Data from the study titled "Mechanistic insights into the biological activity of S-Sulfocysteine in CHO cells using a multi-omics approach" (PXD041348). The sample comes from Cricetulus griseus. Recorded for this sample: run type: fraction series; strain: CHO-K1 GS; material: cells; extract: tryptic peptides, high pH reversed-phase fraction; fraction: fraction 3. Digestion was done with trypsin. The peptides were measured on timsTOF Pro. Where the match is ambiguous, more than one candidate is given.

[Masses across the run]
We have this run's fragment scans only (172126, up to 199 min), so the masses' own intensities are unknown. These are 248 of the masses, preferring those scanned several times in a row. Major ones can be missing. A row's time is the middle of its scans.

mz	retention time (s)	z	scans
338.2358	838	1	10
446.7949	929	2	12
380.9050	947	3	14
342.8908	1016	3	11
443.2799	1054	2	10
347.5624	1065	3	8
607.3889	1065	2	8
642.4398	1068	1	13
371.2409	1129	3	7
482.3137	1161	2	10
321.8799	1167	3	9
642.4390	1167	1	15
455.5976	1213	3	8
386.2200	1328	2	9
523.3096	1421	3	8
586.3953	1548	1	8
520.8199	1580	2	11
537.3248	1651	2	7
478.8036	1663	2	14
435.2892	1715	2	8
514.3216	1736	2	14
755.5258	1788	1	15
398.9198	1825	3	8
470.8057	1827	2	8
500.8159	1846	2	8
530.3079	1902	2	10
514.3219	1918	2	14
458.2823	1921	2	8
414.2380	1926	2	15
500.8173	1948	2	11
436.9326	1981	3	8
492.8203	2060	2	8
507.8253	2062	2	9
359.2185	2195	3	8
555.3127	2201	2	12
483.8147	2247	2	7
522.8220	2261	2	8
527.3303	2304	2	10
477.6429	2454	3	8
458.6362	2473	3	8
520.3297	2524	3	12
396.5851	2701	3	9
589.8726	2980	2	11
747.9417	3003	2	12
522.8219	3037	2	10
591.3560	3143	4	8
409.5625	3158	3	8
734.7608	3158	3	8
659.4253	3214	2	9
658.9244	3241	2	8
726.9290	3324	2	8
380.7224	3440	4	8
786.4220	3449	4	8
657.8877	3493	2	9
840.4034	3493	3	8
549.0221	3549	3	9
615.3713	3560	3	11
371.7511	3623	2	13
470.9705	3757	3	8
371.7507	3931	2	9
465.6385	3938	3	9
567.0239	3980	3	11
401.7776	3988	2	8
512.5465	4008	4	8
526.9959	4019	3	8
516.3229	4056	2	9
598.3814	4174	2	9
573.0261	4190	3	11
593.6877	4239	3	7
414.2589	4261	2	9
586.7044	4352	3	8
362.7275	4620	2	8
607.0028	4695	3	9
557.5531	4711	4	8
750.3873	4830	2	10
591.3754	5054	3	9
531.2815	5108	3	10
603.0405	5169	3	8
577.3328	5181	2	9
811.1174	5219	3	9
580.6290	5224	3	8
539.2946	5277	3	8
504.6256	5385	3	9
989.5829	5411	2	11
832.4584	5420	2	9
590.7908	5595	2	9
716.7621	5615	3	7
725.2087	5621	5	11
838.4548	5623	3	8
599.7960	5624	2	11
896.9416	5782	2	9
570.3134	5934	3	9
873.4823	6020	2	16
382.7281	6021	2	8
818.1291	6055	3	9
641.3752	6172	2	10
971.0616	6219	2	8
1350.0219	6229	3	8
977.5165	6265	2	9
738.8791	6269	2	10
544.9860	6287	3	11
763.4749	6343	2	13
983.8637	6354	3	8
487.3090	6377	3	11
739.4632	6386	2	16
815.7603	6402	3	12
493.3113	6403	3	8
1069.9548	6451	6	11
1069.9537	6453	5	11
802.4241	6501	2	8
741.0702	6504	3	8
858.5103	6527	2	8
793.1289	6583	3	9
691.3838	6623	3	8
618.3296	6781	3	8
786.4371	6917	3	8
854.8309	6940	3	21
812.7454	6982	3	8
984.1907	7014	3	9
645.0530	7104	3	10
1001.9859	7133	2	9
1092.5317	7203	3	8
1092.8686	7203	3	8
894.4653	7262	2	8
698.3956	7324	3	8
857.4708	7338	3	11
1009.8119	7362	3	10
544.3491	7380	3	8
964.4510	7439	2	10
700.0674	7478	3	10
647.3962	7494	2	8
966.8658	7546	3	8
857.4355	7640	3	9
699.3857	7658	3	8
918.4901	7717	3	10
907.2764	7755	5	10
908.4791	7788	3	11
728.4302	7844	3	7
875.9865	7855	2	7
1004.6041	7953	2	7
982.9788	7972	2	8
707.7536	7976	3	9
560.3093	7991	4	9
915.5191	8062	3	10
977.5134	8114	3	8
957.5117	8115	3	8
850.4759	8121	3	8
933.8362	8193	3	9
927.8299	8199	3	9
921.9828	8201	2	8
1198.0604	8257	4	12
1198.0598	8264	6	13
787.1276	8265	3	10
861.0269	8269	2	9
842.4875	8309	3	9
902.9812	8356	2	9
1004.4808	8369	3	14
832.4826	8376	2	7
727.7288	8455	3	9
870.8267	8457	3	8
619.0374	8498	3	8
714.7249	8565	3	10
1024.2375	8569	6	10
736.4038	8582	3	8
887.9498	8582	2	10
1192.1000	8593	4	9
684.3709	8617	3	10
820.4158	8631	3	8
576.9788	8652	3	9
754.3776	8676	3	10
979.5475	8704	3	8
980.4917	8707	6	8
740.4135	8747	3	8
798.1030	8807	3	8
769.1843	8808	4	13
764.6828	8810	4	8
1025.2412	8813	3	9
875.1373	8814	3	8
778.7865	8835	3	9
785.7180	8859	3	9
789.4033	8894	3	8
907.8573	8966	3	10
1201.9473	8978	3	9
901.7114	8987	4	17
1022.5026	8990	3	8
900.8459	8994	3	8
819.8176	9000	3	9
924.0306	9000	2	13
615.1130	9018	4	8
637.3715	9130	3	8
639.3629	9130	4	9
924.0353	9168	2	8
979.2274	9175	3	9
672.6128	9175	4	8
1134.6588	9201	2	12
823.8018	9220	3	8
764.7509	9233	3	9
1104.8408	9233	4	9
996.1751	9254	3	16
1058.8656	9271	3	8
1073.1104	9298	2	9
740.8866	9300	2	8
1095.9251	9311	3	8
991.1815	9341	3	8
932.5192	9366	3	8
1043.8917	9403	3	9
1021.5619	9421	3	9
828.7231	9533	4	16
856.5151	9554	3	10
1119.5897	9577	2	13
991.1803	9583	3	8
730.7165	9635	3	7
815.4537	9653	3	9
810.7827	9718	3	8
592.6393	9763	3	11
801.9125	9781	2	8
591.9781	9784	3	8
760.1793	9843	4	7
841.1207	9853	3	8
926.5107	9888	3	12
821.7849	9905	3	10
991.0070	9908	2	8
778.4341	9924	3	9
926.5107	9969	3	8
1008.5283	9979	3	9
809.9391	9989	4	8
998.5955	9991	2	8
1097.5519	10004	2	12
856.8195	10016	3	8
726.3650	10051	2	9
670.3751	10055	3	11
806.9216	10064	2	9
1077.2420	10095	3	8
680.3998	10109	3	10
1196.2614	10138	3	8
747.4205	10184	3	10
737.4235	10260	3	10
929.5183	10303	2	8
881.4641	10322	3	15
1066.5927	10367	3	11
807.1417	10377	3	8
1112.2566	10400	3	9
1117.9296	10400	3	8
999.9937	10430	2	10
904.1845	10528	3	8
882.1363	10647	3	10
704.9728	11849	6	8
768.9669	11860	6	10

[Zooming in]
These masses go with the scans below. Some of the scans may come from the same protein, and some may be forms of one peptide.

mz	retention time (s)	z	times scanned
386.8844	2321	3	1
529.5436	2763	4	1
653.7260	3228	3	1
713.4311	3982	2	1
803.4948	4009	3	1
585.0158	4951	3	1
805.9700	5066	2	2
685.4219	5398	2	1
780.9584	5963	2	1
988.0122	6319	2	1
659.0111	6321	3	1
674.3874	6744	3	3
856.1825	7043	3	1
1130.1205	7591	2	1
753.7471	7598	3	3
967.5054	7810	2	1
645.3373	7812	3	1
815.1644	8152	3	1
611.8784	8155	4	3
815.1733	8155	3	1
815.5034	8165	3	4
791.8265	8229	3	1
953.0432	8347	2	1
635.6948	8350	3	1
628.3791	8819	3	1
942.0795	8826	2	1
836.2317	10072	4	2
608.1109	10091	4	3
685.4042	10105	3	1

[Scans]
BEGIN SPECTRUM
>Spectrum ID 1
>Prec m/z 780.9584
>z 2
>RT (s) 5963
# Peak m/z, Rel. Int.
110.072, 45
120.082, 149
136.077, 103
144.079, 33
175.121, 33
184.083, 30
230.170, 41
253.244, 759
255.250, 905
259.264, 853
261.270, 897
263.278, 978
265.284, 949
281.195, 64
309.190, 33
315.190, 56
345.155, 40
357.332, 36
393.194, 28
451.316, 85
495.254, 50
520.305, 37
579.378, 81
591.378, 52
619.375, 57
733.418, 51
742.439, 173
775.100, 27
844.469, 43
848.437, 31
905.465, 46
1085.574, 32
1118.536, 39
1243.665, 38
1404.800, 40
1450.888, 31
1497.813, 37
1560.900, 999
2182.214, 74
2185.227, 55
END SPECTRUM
Peak labels:
136.077: imm(Y)
451.316: y1+
844.469: y4+
Peptide: [TMTpro]-ELGIETYK[TMTpro]
How sure: low
Source protein: Amine oxidase (LOC100760815, A0A9J7GLQ8), if the peptide is right

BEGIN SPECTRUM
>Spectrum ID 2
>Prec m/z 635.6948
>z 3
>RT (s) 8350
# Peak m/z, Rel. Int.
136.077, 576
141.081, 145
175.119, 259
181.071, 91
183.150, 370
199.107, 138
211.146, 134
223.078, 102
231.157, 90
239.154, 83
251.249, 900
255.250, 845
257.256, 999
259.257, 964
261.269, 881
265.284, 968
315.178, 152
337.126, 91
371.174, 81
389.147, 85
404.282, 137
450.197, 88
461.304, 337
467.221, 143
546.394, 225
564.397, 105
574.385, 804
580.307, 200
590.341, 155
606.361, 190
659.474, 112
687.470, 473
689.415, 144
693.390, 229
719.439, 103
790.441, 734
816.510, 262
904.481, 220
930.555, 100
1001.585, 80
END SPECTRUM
Peak labels:
574.385: b3+
790.441: y6+
136.077: imm(Y)
687.470: b4+
461.304: b2+
816.510: b5+
175.119: y1+
693.390: y5+
546.394: a3+
904.481: y7+
580.307: y4+
467.221: y3+
404.282: b1+
659.474: a4+
930.555: b6+
450.197: y3-NH3+
1001.585: b7+
Peptide: [TMTpro]-VGLLENANPLIYER
How sure: high
Source protein: Cytosolic iron-sulfur assembly component 2B (Ciao2b, G3I775)

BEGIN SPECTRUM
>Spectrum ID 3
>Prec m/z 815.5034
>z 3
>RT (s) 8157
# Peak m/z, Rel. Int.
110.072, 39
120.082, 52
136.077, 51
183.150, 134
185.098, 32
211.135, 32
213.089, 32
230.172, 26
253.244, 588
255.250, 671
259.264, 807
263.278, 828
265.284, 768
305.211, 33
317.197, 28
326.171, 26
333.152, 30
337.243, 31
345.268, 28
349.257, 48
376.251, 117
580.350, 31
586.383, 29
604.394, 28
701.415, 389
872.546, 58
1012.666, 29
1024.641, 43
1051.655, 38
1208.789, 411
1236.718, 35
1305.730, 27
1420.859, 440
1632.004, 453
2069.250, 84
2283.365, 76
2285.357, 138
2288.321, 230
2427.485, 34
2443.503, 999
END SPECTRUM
Peak labels:
1420.859: y7+
1208.789: y5+
701.415: b4+
376.251: b1+
2069.250: y13+
872.546: y10++
1024.641: b7+
1236.718: b9+
586.383: b3+
1012.666: y3+
326.171: PLD internal
Peptide: [TMTpro]-APLDIPIPDPVK[TMTpro]EK[TMTpro]
How sure: fairly high
Source protein: Proteasome activator complex subunit 1 (Psme1, A0A3L7GR72)

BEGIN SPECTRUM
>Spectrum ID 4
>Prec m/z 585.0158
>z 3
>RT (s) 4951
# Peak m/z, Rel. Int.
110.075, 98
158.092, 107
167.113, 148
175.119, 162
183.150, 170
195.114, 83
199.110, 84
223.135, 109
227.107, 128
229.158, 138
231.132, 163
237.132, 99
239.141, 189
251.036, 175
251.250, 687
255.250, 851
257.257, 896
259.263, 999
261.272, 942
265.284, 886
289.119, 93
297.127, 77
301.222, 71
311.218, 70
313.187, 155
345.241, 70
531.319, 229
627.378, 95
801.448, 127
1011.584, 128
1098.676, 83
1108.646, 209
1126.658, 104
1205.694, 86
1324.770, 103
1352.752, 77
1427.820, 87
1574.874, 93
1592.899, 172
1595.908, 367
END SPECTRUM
Peak labels:
531.319: b2-NH3+
1108.646: y10+
175.119: y1+
1011.584: y9+
801.448: y7+
158.092: y1-NH3+
1126.658: b8+
627.378: y5+
1205.694: y11+
1352.752: b10+
Peptide: [TMTpro]-SRPPPISSPEILR
How sure: fairly high
Source protein: Poly [ADP-ribose] polymerase (Parp3, G3H896)

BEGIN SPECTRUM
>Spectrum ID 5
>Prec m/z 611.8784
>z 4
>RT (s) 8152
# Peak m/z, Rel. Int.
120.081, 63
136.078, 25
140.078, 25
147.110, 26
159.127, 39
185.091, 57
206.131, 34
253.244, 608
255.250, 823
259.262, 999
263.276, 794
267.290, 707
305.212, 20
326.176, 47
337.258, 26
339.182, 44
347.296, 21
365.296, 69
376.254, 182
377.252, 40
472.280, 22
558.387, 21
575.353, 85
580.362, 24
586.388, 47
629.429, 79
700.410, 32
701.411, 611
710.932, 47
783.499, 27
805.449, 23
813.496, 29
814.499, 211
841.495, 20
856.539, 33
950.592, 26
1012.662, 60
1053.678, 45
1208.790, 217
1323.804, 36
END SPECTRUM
The same neutral mass as scan 3, at another charge and at about the same time. Recurring here: scan 3's b1+, b3+, b4+, y3+ and y5+.
Peak labels:
701.411: b4+
1208.790: y5+
814.499: b5+
376.254: b1+
629.429: PVK[TMTpro] internal
1012.662: y3+
710.932: y7++
586.388: b3+
1323.804: y6+
580.362: y2+
558.387: a3+
305.212: intact tag
Peptide: [TMTpro]-APLDIPIPDPVK[TMTpro]EK[TMTpro]
How sure: high
Source protein: Proteasome activator complex subunit 1 (Psme1, A0A3L7GR72)

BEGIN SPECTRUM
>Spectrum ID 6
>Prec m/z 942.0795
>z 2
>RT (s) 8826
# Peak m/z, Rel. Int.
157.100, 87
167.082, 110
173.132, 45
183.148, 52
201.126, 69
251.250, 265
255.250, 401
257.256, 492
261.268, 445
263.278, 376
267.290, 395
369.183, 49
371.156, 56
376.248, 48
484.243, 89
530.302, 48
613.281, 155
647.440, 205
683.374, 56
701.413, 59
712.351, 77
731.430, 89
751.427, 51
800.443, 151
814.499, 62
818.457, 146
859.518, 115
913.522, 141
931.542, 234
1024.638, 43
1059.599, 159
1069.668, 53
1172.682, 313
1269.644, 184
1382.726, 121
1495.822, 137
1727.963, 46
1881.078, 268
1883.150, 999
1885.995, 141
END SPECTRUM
Against scan 5, the neutral mass is about 561.34 Da lighter. Shared peaks include that scan's b1+, b4+ and b5+. Shifted by that mass: scan 5's y5+ to 647.440 (y3+ here).
Peak labels:
1883.150: precursor+
647.440: y3+
859.518: y5+
814.499: b5+
701.413: b4+
376.248: b1+
1024.638: b7+
Peptide: [TMTpro]-APLDIPIPDPVK[TMTpro]
How sure: fairly high
Source protein: Proteasome activator complex subunit 1 (Psme1, A0A3L7GR72)

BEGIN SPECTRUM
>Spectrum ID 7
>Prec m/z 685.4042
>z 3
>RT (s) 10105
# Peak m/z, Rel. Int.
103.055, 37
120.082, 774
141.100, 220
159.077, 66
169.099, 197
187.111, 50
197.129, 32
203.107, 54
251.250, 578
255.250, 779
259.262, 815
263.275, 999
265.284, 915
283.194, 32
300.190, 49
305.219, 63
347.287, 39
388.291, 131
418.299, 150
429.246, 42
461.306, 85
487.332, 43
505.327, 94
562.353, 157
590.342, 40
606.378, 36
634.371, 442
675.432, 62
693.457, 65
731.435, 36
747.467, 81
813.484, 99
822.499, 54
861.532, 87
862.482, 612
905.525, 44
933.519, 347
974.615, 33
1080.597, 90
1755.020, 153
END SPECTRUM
Peak labels:
120.082: imm(F)
862.482: b5+
634.371: b3+
933.519: b6+
1755.020: b10+
418.299: b1+
813.484: b9++
505.327: b2+
1080.597: b7+
861.532: y5+
747.467: b4+
693.457: FLK[TMTpro] internal
675.432: LK[TMTpro]E internal
822.499: FLK[TMTpro]E internal
300.190: y3+
905.525: a6+
606.378: a3+
974.615: y6+
Peptide: [TMTpro]-ISELDAFLK[TMTpro]EPAL
How sure: high
Source protein: Proteasome activator complex subunit 1 (Psme1, A0A3L7GR72)

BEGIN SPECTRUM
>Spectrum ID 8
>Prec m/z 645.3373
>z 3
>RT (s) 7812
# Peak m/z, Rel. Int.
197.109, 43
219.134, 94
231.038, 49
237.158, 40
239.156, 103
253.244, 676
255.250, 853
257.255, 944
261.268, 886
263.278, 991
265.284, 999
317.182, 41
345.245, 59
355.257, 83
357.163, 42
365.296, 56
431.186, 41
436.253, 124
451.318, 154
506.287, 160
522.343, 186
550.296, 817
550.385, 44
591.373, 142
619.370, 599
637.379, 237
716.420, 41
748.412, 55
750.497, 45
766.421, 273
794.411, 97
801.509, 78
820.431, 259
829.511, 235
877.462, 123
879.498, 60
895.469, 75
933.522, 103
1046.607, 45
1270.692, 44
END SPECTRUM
Peak labels:
550.296: b2+
619.370: y3-H2O+
766.421: y4+
637.379: y3+
451.318: y1+
436.253: b1+
877.462: b5-H2O+
794.411: b4+
895.469: b5+
879.498: y5+
748.412: y4-H2O+
Peptide: [TMTpro]-MNPFTC[Carbamidomethyl]LEDAK[TMTpro]
How sure: high
Source protein: Poly [ADP-ribose] polymerase (Parp3, G3H896)
Further peaks fit a co-eluting peptide: [TMTpro]-EASIDILHSIVK[TMTpro], charge 3, m/z 645.06; its peaks: y2+ 550.385, y4+ 750.497, b5+ 820.431, b6+ 933.522, b9+ 1270.692

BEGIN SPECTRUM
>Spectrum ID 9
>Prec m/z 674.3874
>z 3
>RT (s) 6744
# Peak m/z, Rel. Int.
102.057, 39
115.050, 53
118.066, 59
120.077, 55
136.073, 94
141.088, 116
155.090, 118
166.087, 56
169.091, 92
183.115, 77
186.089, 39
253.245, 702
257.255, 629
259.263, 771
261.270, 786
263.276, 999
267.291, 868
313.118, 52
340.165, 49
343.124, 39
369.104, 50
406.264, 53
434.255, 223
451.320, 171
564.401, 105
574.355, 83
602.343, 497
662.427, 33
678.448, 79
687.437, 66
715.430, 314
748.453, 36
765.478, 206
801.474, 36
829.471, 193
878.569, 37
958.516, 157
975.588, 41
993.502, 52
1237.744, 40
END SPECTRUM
Peak labels:
602.343: b3+
715.430: b4+
434.255: b1+
765.478: y4+
829.471: b5+
451.320: y1+
958.516: b6+
564.401: y2+
574.355: a3+
678.448: y3+
687.437: a4+
406.264: a1+
975.588: y6-NH3+
878.569: y5+
748.453: y4-NH3+
801.474: a5+
Peptide: [TMTpro]-EPALNEANLSNLK[TMTpro]
How sure: high
Source protein: Proteasome activator complex subunit 1 (Psme1, A0A3L7GR72)

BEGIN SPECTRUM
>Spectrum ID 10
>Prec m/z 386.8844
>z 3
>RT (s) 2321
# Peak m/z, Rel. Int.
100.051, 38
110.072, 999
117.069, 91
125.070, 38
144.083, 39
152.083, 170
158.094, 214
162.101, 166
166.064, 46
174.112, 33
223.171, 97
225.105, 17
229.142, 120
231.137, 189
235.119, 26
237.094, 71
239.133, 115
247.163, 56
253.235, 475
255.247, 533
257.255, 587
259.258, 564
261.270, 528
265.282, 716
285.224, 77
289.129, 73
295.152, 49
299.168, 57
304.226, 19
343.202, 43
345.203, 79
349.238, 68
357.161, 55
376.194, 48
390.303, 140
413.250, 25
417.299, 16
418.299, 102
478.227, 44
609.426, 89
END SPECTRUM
Peak labels: no assignments
Peptide: unknown

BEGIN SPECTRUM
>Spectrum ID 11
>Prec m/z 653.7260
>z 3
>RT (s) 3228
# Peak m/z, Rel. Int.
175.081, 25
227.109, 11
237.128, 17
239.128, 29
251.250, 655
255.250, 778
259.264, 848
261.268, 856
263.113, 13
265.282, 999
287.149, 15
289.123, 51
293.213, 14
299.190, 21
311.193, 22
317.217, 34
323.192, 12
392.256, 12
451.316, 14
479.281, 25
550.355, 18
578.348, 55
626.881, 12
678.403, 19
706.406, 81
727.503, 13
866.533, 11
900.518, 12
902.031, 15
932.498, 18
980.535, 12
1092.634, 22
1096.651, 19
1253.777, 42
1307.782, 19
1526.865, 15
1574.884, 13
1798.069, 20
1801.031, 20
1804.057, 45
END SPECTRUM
Peak labels:
706.406: b4+
578.348: b3+
1253.777: y6+
479.281: b2+
550.355: a3+
932.498: b6+
451.316: y1+
Peptide: [TMTpro]-SSVQPEGSK[TMTpro]K[TMTpro]
How sure: fairly high
Source protein: Poly [ADP-ribose] polymerase (Parp3, G3H896)

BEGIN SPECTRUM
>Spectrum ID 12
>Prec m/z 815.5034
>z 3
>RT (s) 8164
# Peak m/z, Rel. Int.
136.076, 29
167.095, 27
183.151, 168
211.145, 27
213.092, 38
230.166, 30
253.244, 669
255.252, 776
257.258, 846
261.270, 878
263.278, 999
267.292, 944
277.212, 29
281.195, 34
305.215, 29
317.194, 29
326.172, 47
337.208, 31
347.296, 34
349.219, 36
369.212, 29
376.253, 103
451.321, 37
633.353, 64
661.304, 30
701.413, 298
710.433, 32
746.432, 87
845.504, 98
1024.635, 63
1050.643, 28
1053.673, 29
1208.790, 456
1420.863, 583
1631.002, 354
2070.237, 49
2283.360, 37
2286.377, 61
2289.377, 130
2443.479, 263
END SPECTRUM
Same precursor as scan 3 and at about the same time. Recurring here: that scan's b1+, b4+, b7+, y5+ and y7+.
Peak labels:
1420.863: y7+
1208.790: y5+
1631.002: y9+
701.413: b4+
376.253: b1+
1024.635: b7+
326.172: PLD internal
451.321: y1+
305.215: intact tag
Peptide: [TMTpro]-APLDIPIPDPVK[TMTpro]EK[TMTpro]
How sure: fairly high
Source protein: Proteasome activator complex subunit 1 (Psme1, A0A3L7GR72)

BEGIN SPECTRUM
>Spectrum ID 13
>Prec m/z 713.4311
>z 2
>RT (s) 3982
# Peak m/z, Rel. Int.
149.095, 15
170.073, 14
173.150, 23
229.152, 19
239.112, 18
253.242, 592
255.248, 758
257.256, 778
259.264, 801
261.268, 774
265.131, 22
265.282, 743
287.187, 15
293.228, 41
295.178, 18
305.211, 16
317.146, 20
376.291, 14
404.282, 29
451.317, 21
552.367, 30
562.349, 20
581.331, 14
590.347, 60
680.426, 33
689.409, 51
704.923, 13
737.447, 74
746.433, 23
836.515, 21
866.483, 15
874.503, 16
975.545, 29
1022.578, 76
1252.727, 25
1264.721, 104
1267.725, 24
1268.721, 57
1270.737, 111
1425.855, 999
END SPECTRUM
Peak labels:
1425.855: precursor+
1022.578: y7+
737.447: y4+
590.347: b3+
689.409: b4+
680.426: y3+
552.367: y2+
404.282: b1+
975.545: b7+
746.433: b5+
451.317: y1+
836.515: y5+
562.349: a3+
376.291: a1+
704.923: precursor-NH3++
Peptide: [TMTpro]-VGEVGQTK[TMTpro]
How sure: fairly high
Source protein: Poly [ADP-ribose] polymerase (Parp3, G3H896)

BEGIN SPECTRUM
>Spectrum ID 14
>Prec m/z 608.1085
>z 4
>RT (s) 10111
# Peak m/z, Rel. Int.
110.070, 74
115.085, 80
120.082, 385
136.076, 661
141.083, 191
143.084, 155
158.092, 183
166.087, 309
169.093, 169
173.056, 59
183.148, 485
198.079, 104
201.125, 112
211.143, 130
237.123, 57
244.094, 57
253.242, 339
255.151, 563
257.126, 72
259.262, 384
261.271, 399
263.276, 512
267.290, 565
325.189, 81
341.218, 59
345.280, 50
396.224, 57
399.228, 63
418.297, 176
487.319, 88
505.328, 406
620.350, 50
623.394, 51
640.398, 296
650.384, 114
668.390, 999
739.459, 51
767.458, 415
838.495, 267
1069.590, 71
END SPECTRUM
Peak labels: no assignments
Peptide: no peptide assigned

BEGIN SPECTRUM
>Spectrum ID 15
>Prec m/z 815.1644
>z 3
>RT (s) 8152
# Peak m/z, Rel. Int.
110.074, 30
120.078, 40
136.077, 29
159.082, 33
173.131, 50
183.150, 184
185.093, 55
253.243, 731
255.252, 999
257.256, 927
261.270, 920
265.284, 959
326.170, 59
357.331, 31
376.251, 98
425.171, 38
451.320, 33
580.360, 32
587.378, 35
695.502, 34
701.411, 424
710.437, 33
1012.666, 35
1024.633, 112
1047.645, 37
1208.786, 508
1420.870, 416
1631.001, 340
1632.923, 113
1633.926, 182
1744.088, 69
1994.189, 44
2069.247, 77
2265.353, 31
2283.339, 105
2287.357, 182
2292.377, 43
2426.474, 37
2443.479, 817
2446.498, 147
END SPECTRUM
Peak labels:
1208.786: y5+
1420.870: y7+
1631.001: y9+
376.251: b1+
1744.088: y10+
1012.666: y3+
451.320: y1+
580.360: y2+
Peptide: [TMTpro]-APLNIPIPDPVK[TMTpro]EK[TMTpro]
How sure: fairly high
Source protein: a variant or close relative of Proteasome activator complex subunit 1 (Psme1, A0A3L7GR72)

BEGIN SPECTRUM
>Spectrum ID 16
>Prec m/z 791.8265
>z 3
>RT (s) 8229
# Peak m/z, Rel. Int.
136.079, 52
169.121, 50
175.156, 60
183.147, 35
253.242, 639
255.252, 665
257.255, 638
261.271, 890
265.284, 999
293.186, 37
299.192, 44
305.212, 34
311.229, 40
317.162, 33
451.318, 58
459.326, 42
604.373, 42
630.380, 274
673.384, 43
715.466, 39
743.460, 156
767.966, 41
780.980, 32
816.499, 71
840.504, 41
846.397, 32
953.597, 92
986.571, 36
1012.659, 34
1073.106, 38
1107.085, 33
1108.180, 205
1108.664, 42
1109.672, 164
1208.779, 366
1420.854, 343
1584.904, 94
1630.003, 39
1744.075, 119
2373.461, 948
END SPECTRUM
Relative to scan 5, the neutral mass is about 71.03 Da lighter. Recurring here: that scan's y3+ and y5+. Shifted by that mass: that scan's b4+ to 630.380 (b3+ here), b5+ to 743.460 (b4+ here).
Peak labels:
1208.779: y5+
1420.854: y7+
630.380: b3+
743.460: b4+
1744.075: y10+
953.597: b6+
451.318: y1+
840.504: b5+
715.466: a4+
1012.659: y3+
305.212: intact tag
Peptide: [TMTpro]-PLDIPIPDPVK[TMTpro]EK[TMTpro]
How sure: high
Source protein: Proteasome activator complex subunit 1 (Psme1, A0A3L7GR72)

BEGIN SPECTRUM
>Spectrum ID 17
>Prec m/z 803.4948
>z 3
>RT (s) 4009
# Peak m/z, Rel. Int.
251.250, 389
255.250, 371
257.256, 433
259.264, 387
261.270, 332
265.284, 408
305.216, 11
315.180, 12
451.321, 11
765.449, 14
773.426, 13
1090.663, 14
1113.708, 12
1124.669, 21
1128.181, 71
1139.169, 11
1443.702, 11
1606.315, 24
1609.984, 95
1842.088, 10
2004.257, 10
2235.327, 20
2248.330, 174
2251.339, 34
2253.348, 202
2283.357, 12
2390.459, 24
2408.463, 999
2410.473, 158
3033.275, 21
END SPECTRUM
Peak labels: no assignments
Peptide: none found

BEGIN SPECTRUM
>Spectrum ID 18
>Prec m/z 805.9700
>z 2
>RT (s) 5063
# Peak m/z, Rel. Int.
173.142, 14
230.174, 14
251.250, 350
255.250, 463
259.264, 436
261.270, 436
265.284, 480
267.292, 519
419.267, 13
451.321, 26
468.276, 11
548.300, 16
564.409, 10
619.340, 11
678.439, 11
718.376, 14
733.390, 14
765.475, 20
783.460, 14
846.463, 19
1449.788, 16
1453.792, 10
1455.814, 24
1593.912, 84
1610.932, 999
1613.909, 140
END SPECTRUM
Compared with scan 9, this peptide measures about 410.21 Da lighter. Shared peaks include scan 9's y1+, y2+, y3+ and y4+. Moved by the same mass: that scan's b6+ to 548.300 (b2+ here).
Peak labels:
1610.932: precursor+
451.321: y1+
765.475: y4+
846.463: b5+
548.300: b2+
733.390: b4+
678.439: y3+
619.340: b3+
564.409: y2+
Peptide: [TMTpro]-NEANLSNLK[TMTpro]
How sure: fairly high
Source protein: Proteasome activator complex subunit 1 (Psme1, A0A3L7GR72)

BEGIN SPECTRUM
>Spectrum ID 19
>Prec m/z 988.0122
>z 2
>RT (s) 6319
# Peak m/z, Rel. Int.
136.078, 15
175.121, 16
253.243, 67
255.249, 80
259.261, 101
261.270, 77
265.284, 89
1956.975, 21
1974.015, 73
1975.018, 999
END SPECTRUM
Peak labels:
1975.018: precursor+
175.121: y1+
136.078: imm(Y)
Peptide: [TMTpro]-AIQTYLEQTGNNYR
How sure: low
Source protein: Poly [ADP-ribose] polymerase (Parp3, G3H896), if the peptide is right

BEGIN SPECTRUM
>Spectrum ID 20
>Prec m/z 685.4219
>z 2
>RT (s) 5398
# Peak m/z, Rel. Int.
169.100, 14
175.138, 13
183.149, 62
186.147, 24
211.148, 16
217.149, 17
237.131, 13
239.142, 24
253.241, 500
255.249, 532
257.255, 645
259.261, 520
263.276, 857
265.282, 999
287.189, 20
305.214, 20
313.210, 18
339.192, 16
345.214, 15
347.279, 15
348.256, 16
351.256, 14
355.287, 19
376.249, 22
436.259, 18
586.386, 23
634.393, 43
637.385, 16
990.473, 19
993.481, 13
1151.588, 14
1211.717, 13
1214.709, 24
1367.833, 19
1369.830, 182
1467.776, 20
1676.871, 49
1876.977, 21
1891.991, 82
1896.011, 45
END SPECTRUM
Peak labels:
1369.830: precursor+
634.393: b3+
305.214: intact tag
436.259: b1+
637.385: y3+
Peptide: [TMTpro]-MVVVEGK[TMTpro]
How sure: fairly high
Source protein: ATP-dependent zinc metalloprotease YME1L1 (I79_014051, G3HT37)

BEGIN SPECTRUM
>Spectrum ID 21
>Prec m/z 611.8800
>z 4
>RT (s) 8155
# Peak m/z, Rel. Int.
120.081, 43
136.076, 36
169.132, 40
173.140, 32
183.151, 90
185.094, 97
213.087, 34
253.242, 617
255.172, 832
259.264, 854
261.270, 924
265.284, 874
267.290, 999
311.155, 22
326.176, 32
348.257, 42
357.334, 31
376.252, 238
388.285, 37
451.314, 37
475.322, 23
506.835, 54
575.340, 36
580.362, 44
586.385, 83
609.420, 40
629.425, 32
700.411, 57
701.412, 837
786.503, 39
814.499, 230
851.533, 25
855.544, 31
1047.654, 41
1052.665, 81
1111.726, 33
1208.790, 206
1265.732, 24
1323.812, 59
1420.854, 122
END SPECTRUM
Same neutral mass as scan 3, in a different charge state and at about the same time. Shared peaks include scan 3's b1+, b3+, b4+, y5+ and y7+.
Peak labels:
701.412: b4+
376.252: b1+
814.499: b5+
1208.790: y5+
1420.854: y7+
586.385: b3+
1323.812: y6+
506.835: y3++
580.362: y2+
348.257: a1+
786.503: a5+
451.314: y1+
1111.726: y4+
629.425: PVK[TMTpro] internal
Peptide: [TMTpro]-APLDIPIPDPVK[TMTpro]EK[TMTpro]
How sure: high
Source protein: Proteasome activator complex subunit 1 (Psme1, A0A3L7GR72)

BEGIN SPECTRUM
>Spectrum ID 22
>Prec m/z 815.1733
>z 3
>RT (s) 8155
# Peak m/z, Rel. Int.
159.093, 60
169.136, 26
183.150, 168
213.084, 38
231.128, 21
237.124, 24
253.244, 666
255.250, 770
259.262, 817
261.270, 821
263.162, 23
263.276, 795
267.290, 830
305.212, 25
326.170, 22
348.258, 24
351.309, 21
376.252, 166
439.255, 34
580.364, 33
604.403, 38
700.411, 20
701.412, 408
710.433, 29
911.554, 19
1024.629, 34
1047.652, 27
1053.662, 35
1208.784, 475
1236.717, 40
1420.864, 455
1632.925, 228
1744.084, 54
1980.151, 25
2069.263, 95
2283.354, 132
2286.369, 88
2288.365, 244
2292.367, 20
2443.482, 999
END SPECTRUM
Same precursor as scan 15 and at about the same time. The peaks in common include that scan's b1+, y2+, y5+, y7+ and y10+.
Peak labels:
1208.784: y5+
1420.864: y7+
376.252: b1+
1744.084: y10+
580.364: y2+
305.212: intact tag
348.258: a1+
Peptide: [TMTpro]-APLNIPIPDPVK[TMTpro]EK[TMTpro]
How sure: fairly high
Source protein: a variant or close relative of Proteasome activator complex subunit 1 (Psme1, A0A3L7GR72)

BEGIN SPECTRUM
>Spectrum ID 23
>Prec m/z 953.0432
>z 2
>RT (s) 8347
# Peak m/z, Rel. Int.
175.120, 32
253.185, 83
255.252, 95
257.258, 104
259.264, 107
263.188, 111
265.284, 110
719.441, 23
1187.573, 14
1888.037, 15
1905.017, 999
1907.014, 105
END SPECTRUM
Peak labels:
175.120: y1+
Peptide: [TMTpro]-VGLLENANPLIYER
How sure: low
Source protein: Cytosolic iron-sulfur assembly component 2B (Ciao2b, G3I775), if the peptide is right

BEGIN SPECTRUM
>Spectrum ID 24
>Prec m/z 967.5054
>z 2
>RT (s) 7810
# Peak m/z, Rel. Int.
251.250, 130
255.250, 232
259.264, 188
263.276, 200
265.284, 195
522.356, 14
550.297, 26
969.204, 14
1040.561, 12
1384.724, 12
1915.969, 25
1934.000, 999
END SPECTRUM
Peak labels:
1934.000: precursor+
550.297: b2+
522.356: y2+
1384.724: y9+
Peptide: [TMTpro]-MNPFTC[Carbamidomethyl]LEDAK[TMTpro]
How sure: low
Source protein: Poly [ADP-ribose] polymerase (Parp3, G3H896), if the peptide is right

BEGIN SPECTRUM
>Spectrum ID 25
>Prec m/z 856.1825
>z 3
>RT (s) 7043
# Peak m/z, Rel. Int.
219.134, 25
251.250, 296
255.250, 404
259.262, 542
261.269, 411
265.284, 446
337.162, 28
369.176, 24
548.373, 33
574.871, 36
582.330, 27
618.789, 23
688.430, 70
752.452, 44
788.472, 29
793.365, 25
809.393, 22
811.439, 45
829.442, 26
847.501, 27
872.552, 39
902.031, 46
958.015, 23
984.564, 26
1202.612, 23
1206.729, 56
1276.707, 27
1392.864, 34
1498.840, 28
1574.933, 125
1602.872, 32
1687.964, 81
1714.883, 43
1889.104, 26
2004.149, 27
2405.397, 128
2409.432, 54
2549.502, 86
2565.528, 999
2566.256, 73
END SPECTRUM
Peak labels:
1574.933: b9+
752.452: b8++
1889.104: b12+
Peptide: [TMTpro]-LK[TMTpro]EPALNEANLSNLK[TMTpro]
How sure: low
Source protein: Proteasome activator complex subunit 1 (Psme1, A0A3L7GR72), if the peptide is right

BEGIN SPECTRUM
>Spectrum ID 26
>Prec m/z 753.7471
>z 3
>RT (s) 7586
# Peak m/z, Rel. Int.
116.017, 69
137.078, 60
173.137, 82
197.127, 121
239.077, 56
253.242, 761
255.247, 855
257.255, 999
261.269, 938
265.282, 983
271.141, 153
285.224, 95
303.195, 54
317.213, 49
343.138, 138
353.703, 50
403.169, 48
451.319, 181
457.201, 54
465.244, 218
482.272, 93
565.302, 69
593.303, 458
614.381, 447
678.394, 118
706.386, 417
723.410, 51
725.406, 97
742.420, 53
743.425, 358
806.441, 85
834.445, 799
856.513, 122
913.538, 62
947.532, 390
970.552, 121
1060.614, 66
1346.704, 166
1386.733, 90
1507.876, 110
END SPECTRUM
Peak labels:
834.445: b4+
593.303: b2+
614.381: y2+
706.386: b3+
947.532: b5+
743.425: y3+
465.244: b1+
451.319: y1+
1346.704: b9+
856.513: y4+
970.552: y6+
678.394: a3+
1060.614: b6+
913.538: y5+
Peptide: [TMTpro]-C[Carbamidomethyl]QLQLLDNGGLEYK[TMTpro]
How sure: high
Source protein: Poly [ADP-ribose] polymerase (Parp3, G3H896)

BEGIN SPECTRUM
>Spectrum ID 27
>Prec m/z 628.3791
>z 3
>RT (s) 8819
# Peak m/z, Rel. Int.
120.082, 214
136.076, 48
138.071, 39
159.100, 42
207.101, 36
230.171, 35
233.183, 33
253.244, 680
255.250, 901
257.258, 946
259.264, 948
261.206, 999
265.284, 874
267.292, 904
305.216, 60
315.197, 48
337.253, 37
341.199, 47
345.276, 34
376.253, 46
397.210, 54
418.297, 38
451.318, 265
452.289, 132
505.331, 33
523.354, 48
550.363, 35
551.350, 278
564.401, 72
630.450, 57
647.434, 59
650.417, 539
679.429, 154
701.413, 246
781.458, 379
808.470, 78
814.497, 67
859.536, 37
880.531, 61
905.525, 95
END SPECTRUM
Same neutral mass as scan 6, in a different charge state and at about the same time. Recurring here: that scan's b1+, b4+, b5+, y3+ and y5+.
Peak labels:
451.318: y1+
701.413: b4+
814.497: b5+
305.216: intact tag
647.434: y3+
376.253: b1+
859.536: y5+
Peptide: [TMTpro]-APLDIPIPDPVK[TMTpro]
How sure: fairly high
Source protein: Proteasome activator complex subunit 1 (Psme1, A0A3L7GR72)

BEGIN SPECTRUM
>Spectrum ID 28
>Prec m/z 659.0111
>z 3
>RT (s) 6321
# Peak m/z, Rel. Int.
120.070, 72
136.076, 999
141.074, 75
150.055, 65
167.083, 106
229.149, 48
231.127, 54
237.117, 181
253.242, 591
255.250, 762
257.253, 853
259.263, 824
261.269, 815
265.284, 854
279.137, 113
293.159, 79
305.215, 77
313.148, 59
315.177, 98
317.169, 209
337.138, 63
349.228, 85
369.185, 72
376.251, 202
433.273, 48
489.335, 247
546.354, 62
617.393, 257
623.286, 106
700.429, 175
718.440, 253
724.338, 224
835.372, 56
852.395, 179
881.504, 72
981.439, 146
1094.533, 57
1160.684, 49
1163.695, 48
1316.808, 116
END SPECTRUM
Peak labels:
136.076: imm(Y)
617.393: b3+
718.440: b4+
489.335: b2+
724.338: y6+
376.251: b1+
852.395: y7+
700.429: b4-H2O+
981.439: y8+
623.286: y5+
305.215: intact tag
881.504: b5+
835.372: y7-NH3+
Peptide: [TMTpro]-AIQTYLEQTGNNYR
How sure: high
Source protein: Poly [ADP-ribose] polymerase (Parp3, G3H896)

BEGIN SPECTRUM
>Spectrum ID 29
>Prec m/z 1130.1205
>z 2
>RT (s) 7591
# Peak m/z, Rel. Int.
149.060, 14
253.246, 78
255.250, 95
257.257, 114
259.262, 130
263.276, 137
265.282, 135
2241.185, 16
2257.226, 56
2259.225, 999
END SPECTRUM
Peak labels:
2259.225: precursor+
Peptide: [TMTpro]-C[Carbamidomethyl]QLQLLDNGGLEYK[TMTpro]
How sure: low
Source protein: Poly [ADP-ribose] polymerase (Parp3, G3H896), if the peptide is right

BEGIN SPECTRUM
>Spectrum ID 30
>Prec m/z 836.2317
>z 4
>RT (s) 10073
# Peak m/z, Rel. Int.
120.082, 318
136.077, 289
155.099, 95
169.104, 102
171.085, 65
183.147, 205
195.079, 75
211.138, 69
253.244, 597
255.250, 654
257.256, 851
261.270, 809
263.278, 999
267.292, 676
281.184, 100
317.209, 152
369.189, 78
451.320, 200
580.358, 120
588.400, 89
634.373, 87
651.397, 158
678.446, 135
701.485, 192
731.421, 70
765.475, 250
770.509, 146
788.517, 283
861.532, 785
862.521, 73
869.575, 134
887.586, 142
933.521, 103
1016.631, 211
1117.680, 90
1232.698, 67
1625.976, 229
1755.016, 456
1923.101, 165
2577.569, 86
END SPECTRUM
Against scan 7, the neutral mass is about 1287.71 Da heavier. Recurring here: scan 7's b3+, b6+ and b10+.
Peak labels:
861.532: y5-NH3+
1755.016: b10+
120.082: imm(F)
765.475: y4+
1625.976: b9+
451.320: y1+
1923.101: b12+
678.446: y3+
933.521: b6+
634.373: b3+
Peptide: [TMTpro]-ISELDAFLK[TMTpro]EPALNEANLSNLK[TMTpro]
How sure: fairly high
Source protein: Proteasome activator complex subunit 1 (Psme1, A0A3L7GR72)

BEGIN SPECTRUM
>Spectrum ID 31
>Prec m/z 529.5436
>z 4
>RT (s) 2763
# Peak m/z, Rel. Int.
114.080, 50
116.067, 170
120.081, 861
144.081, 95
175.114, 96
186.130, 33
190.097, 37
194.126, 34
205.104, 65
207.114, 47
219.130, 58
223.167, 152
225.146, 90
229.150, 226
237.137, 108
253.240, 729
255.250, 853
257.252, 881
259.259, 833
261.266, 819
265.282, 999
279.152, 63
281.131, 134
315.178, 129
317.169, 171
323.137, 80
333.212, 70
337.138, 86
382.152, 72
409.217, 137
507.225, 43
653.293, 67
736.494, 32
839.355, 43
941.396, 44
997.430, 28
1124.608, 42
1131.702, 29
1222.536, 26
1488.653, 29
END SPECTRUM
Peak labels:
120.081: imm(F)
409.217: y3+
653.293: y5+
507.225: y4-NH3+
839.355: y7+
997.430: y9+
1222.536: y11+
Peptide: [TMTpro]-K[TMTpro]RPQGTGEEDSFR
How sure: fairly high
Source protein: Poly [ADP-ribose] polymerase (Parp3, G3H896)

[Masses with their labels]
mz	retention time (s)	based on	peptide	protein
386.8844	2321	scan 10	unknown	-
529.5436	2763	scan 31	[TMTpro]-K[TMTpro]RPQGTGEEDSFR	Parp3
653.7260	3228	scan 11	[TMTpro]-SSVQPEGSK[TMTpro]K[TMTpro]	Parp3
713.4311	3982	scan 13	[TMTpro]-VGEVGQTK[TMTpro]	Parp3
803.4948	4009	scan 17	unknown	-
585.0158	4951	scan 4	[TMTpro]-SRPPPISSPEILR	Parp3
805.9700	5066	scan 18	[TMTpro]-NEANLSNLK[TMTpro]	Psme1
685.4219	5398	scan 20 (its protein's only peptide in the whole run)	[TMTpro]-MVVVEGK[TMTpro]	ATP-dependent zinc metalloprotease YME1L1 (G3HT37) (rests on one peptide)
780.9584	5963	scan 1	[TMTpro]-ELGIETYK[TMTpro] (uncertain)	Amine oxidase (A0A9J7GLQ8), if the peptide is right
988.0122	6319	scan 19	[TMTpro]-AIQTYLEQTGNNYR (uncertain)	Parp3, if the peptide is right
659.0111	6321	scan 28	[TMTpro]-AIQTYLEQTGNNYR	Parp3
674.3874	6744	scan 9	[TMTpro]-EPALNEANLSNLK[TMTpro]	Psme1
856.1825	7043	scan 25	[TMTpro]-LK[TMTpro]EPALNEANLSNLK[TMTpro] (only a guess)	Psme1, if the peptide is right
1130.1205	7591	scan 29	[TMTpro]-C[Carbamidomethyl]QLQLLDNGGLEYK[TMTpro] (uncertain)	Parp3, if the peptide is right
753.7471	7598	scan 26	[TMTpro]-C[Carbamidomethyl]QLQLLDNGGLEYK[TMTpro]	Parp3
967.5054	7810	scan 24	[TMTpro]-MNPFTC[Carbamidomethyl]LEDAK[TMTpro] (uncertain)	Parp3, if the peptide is right
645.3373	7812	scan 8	[TMTpro]-MNPFTC[Carbamidomethyl]LEDAK[TMTpro]	Parp3
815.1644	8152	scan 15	[TMTpro]-APLNIPIPDPVK[TMTpro]EK[TMTpro]	a variant or close relative of Psme1
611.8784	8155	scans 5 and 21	[TMTpro]-APLDIPIPDPVK[TMTpro]EK[TMTpro]	Psme1
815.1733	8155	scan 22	[TMTpro]-APLNIPIPDPVK[TMTpro]EK[TMTpro]	a variant or close relative of Psme1
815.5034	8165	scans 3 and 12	[TMTpro]-APLDIPIPDPVK[TMTpro]EK[TMTpro]	Psme1
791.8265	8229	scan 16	[TMTpro]-PLDIPIPDPVK[TMTpro]EK[TMTpro]	Psme1
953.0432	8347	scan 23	[TMTpro]-VGLLENANPLIYER (uncertain)	Ciao2b, if the peptide is right
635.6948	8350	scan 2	[TMTpro]-VGLLENANPLIYER	Ciao2b
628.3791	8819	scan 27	[TMTpro]-APLDIPIPDPVK[TMTpro]	Psme1
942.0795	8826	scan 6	[TMTpro]-APLDIPIPDPVK[TMTpro]	Psme1
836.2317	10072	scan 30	[TMTpro]-ISELDAFLK[TMTpro]EPALNEANLSNLK[TMTpro]	Psme1
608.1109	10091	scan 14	unknown	-
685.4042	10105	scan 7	[TMTpro]-ISELDAFLK[TMTpro]EPAL	Psme1

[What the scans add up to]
- Scans 3, 5, 6, 7, 9, 12, 15, 16, 18, 21, 22, 27 and 30: 8 peptides of Proteasome activator complex subunit 1 (Psme1, A0A3L7GR72) or of its close relatives. Scan 25 may belong here too.
- Scans 4, 8, 11, 13, 26, 28 and 31: 7 peptides of Poly [ADP-ribose] polymerase (Parp3, G3H896). These scans cover residues 7-28, 101-119, 262-274 and 318-345 of its 527 residues. Scans 19, 24 and 29 may belong here too.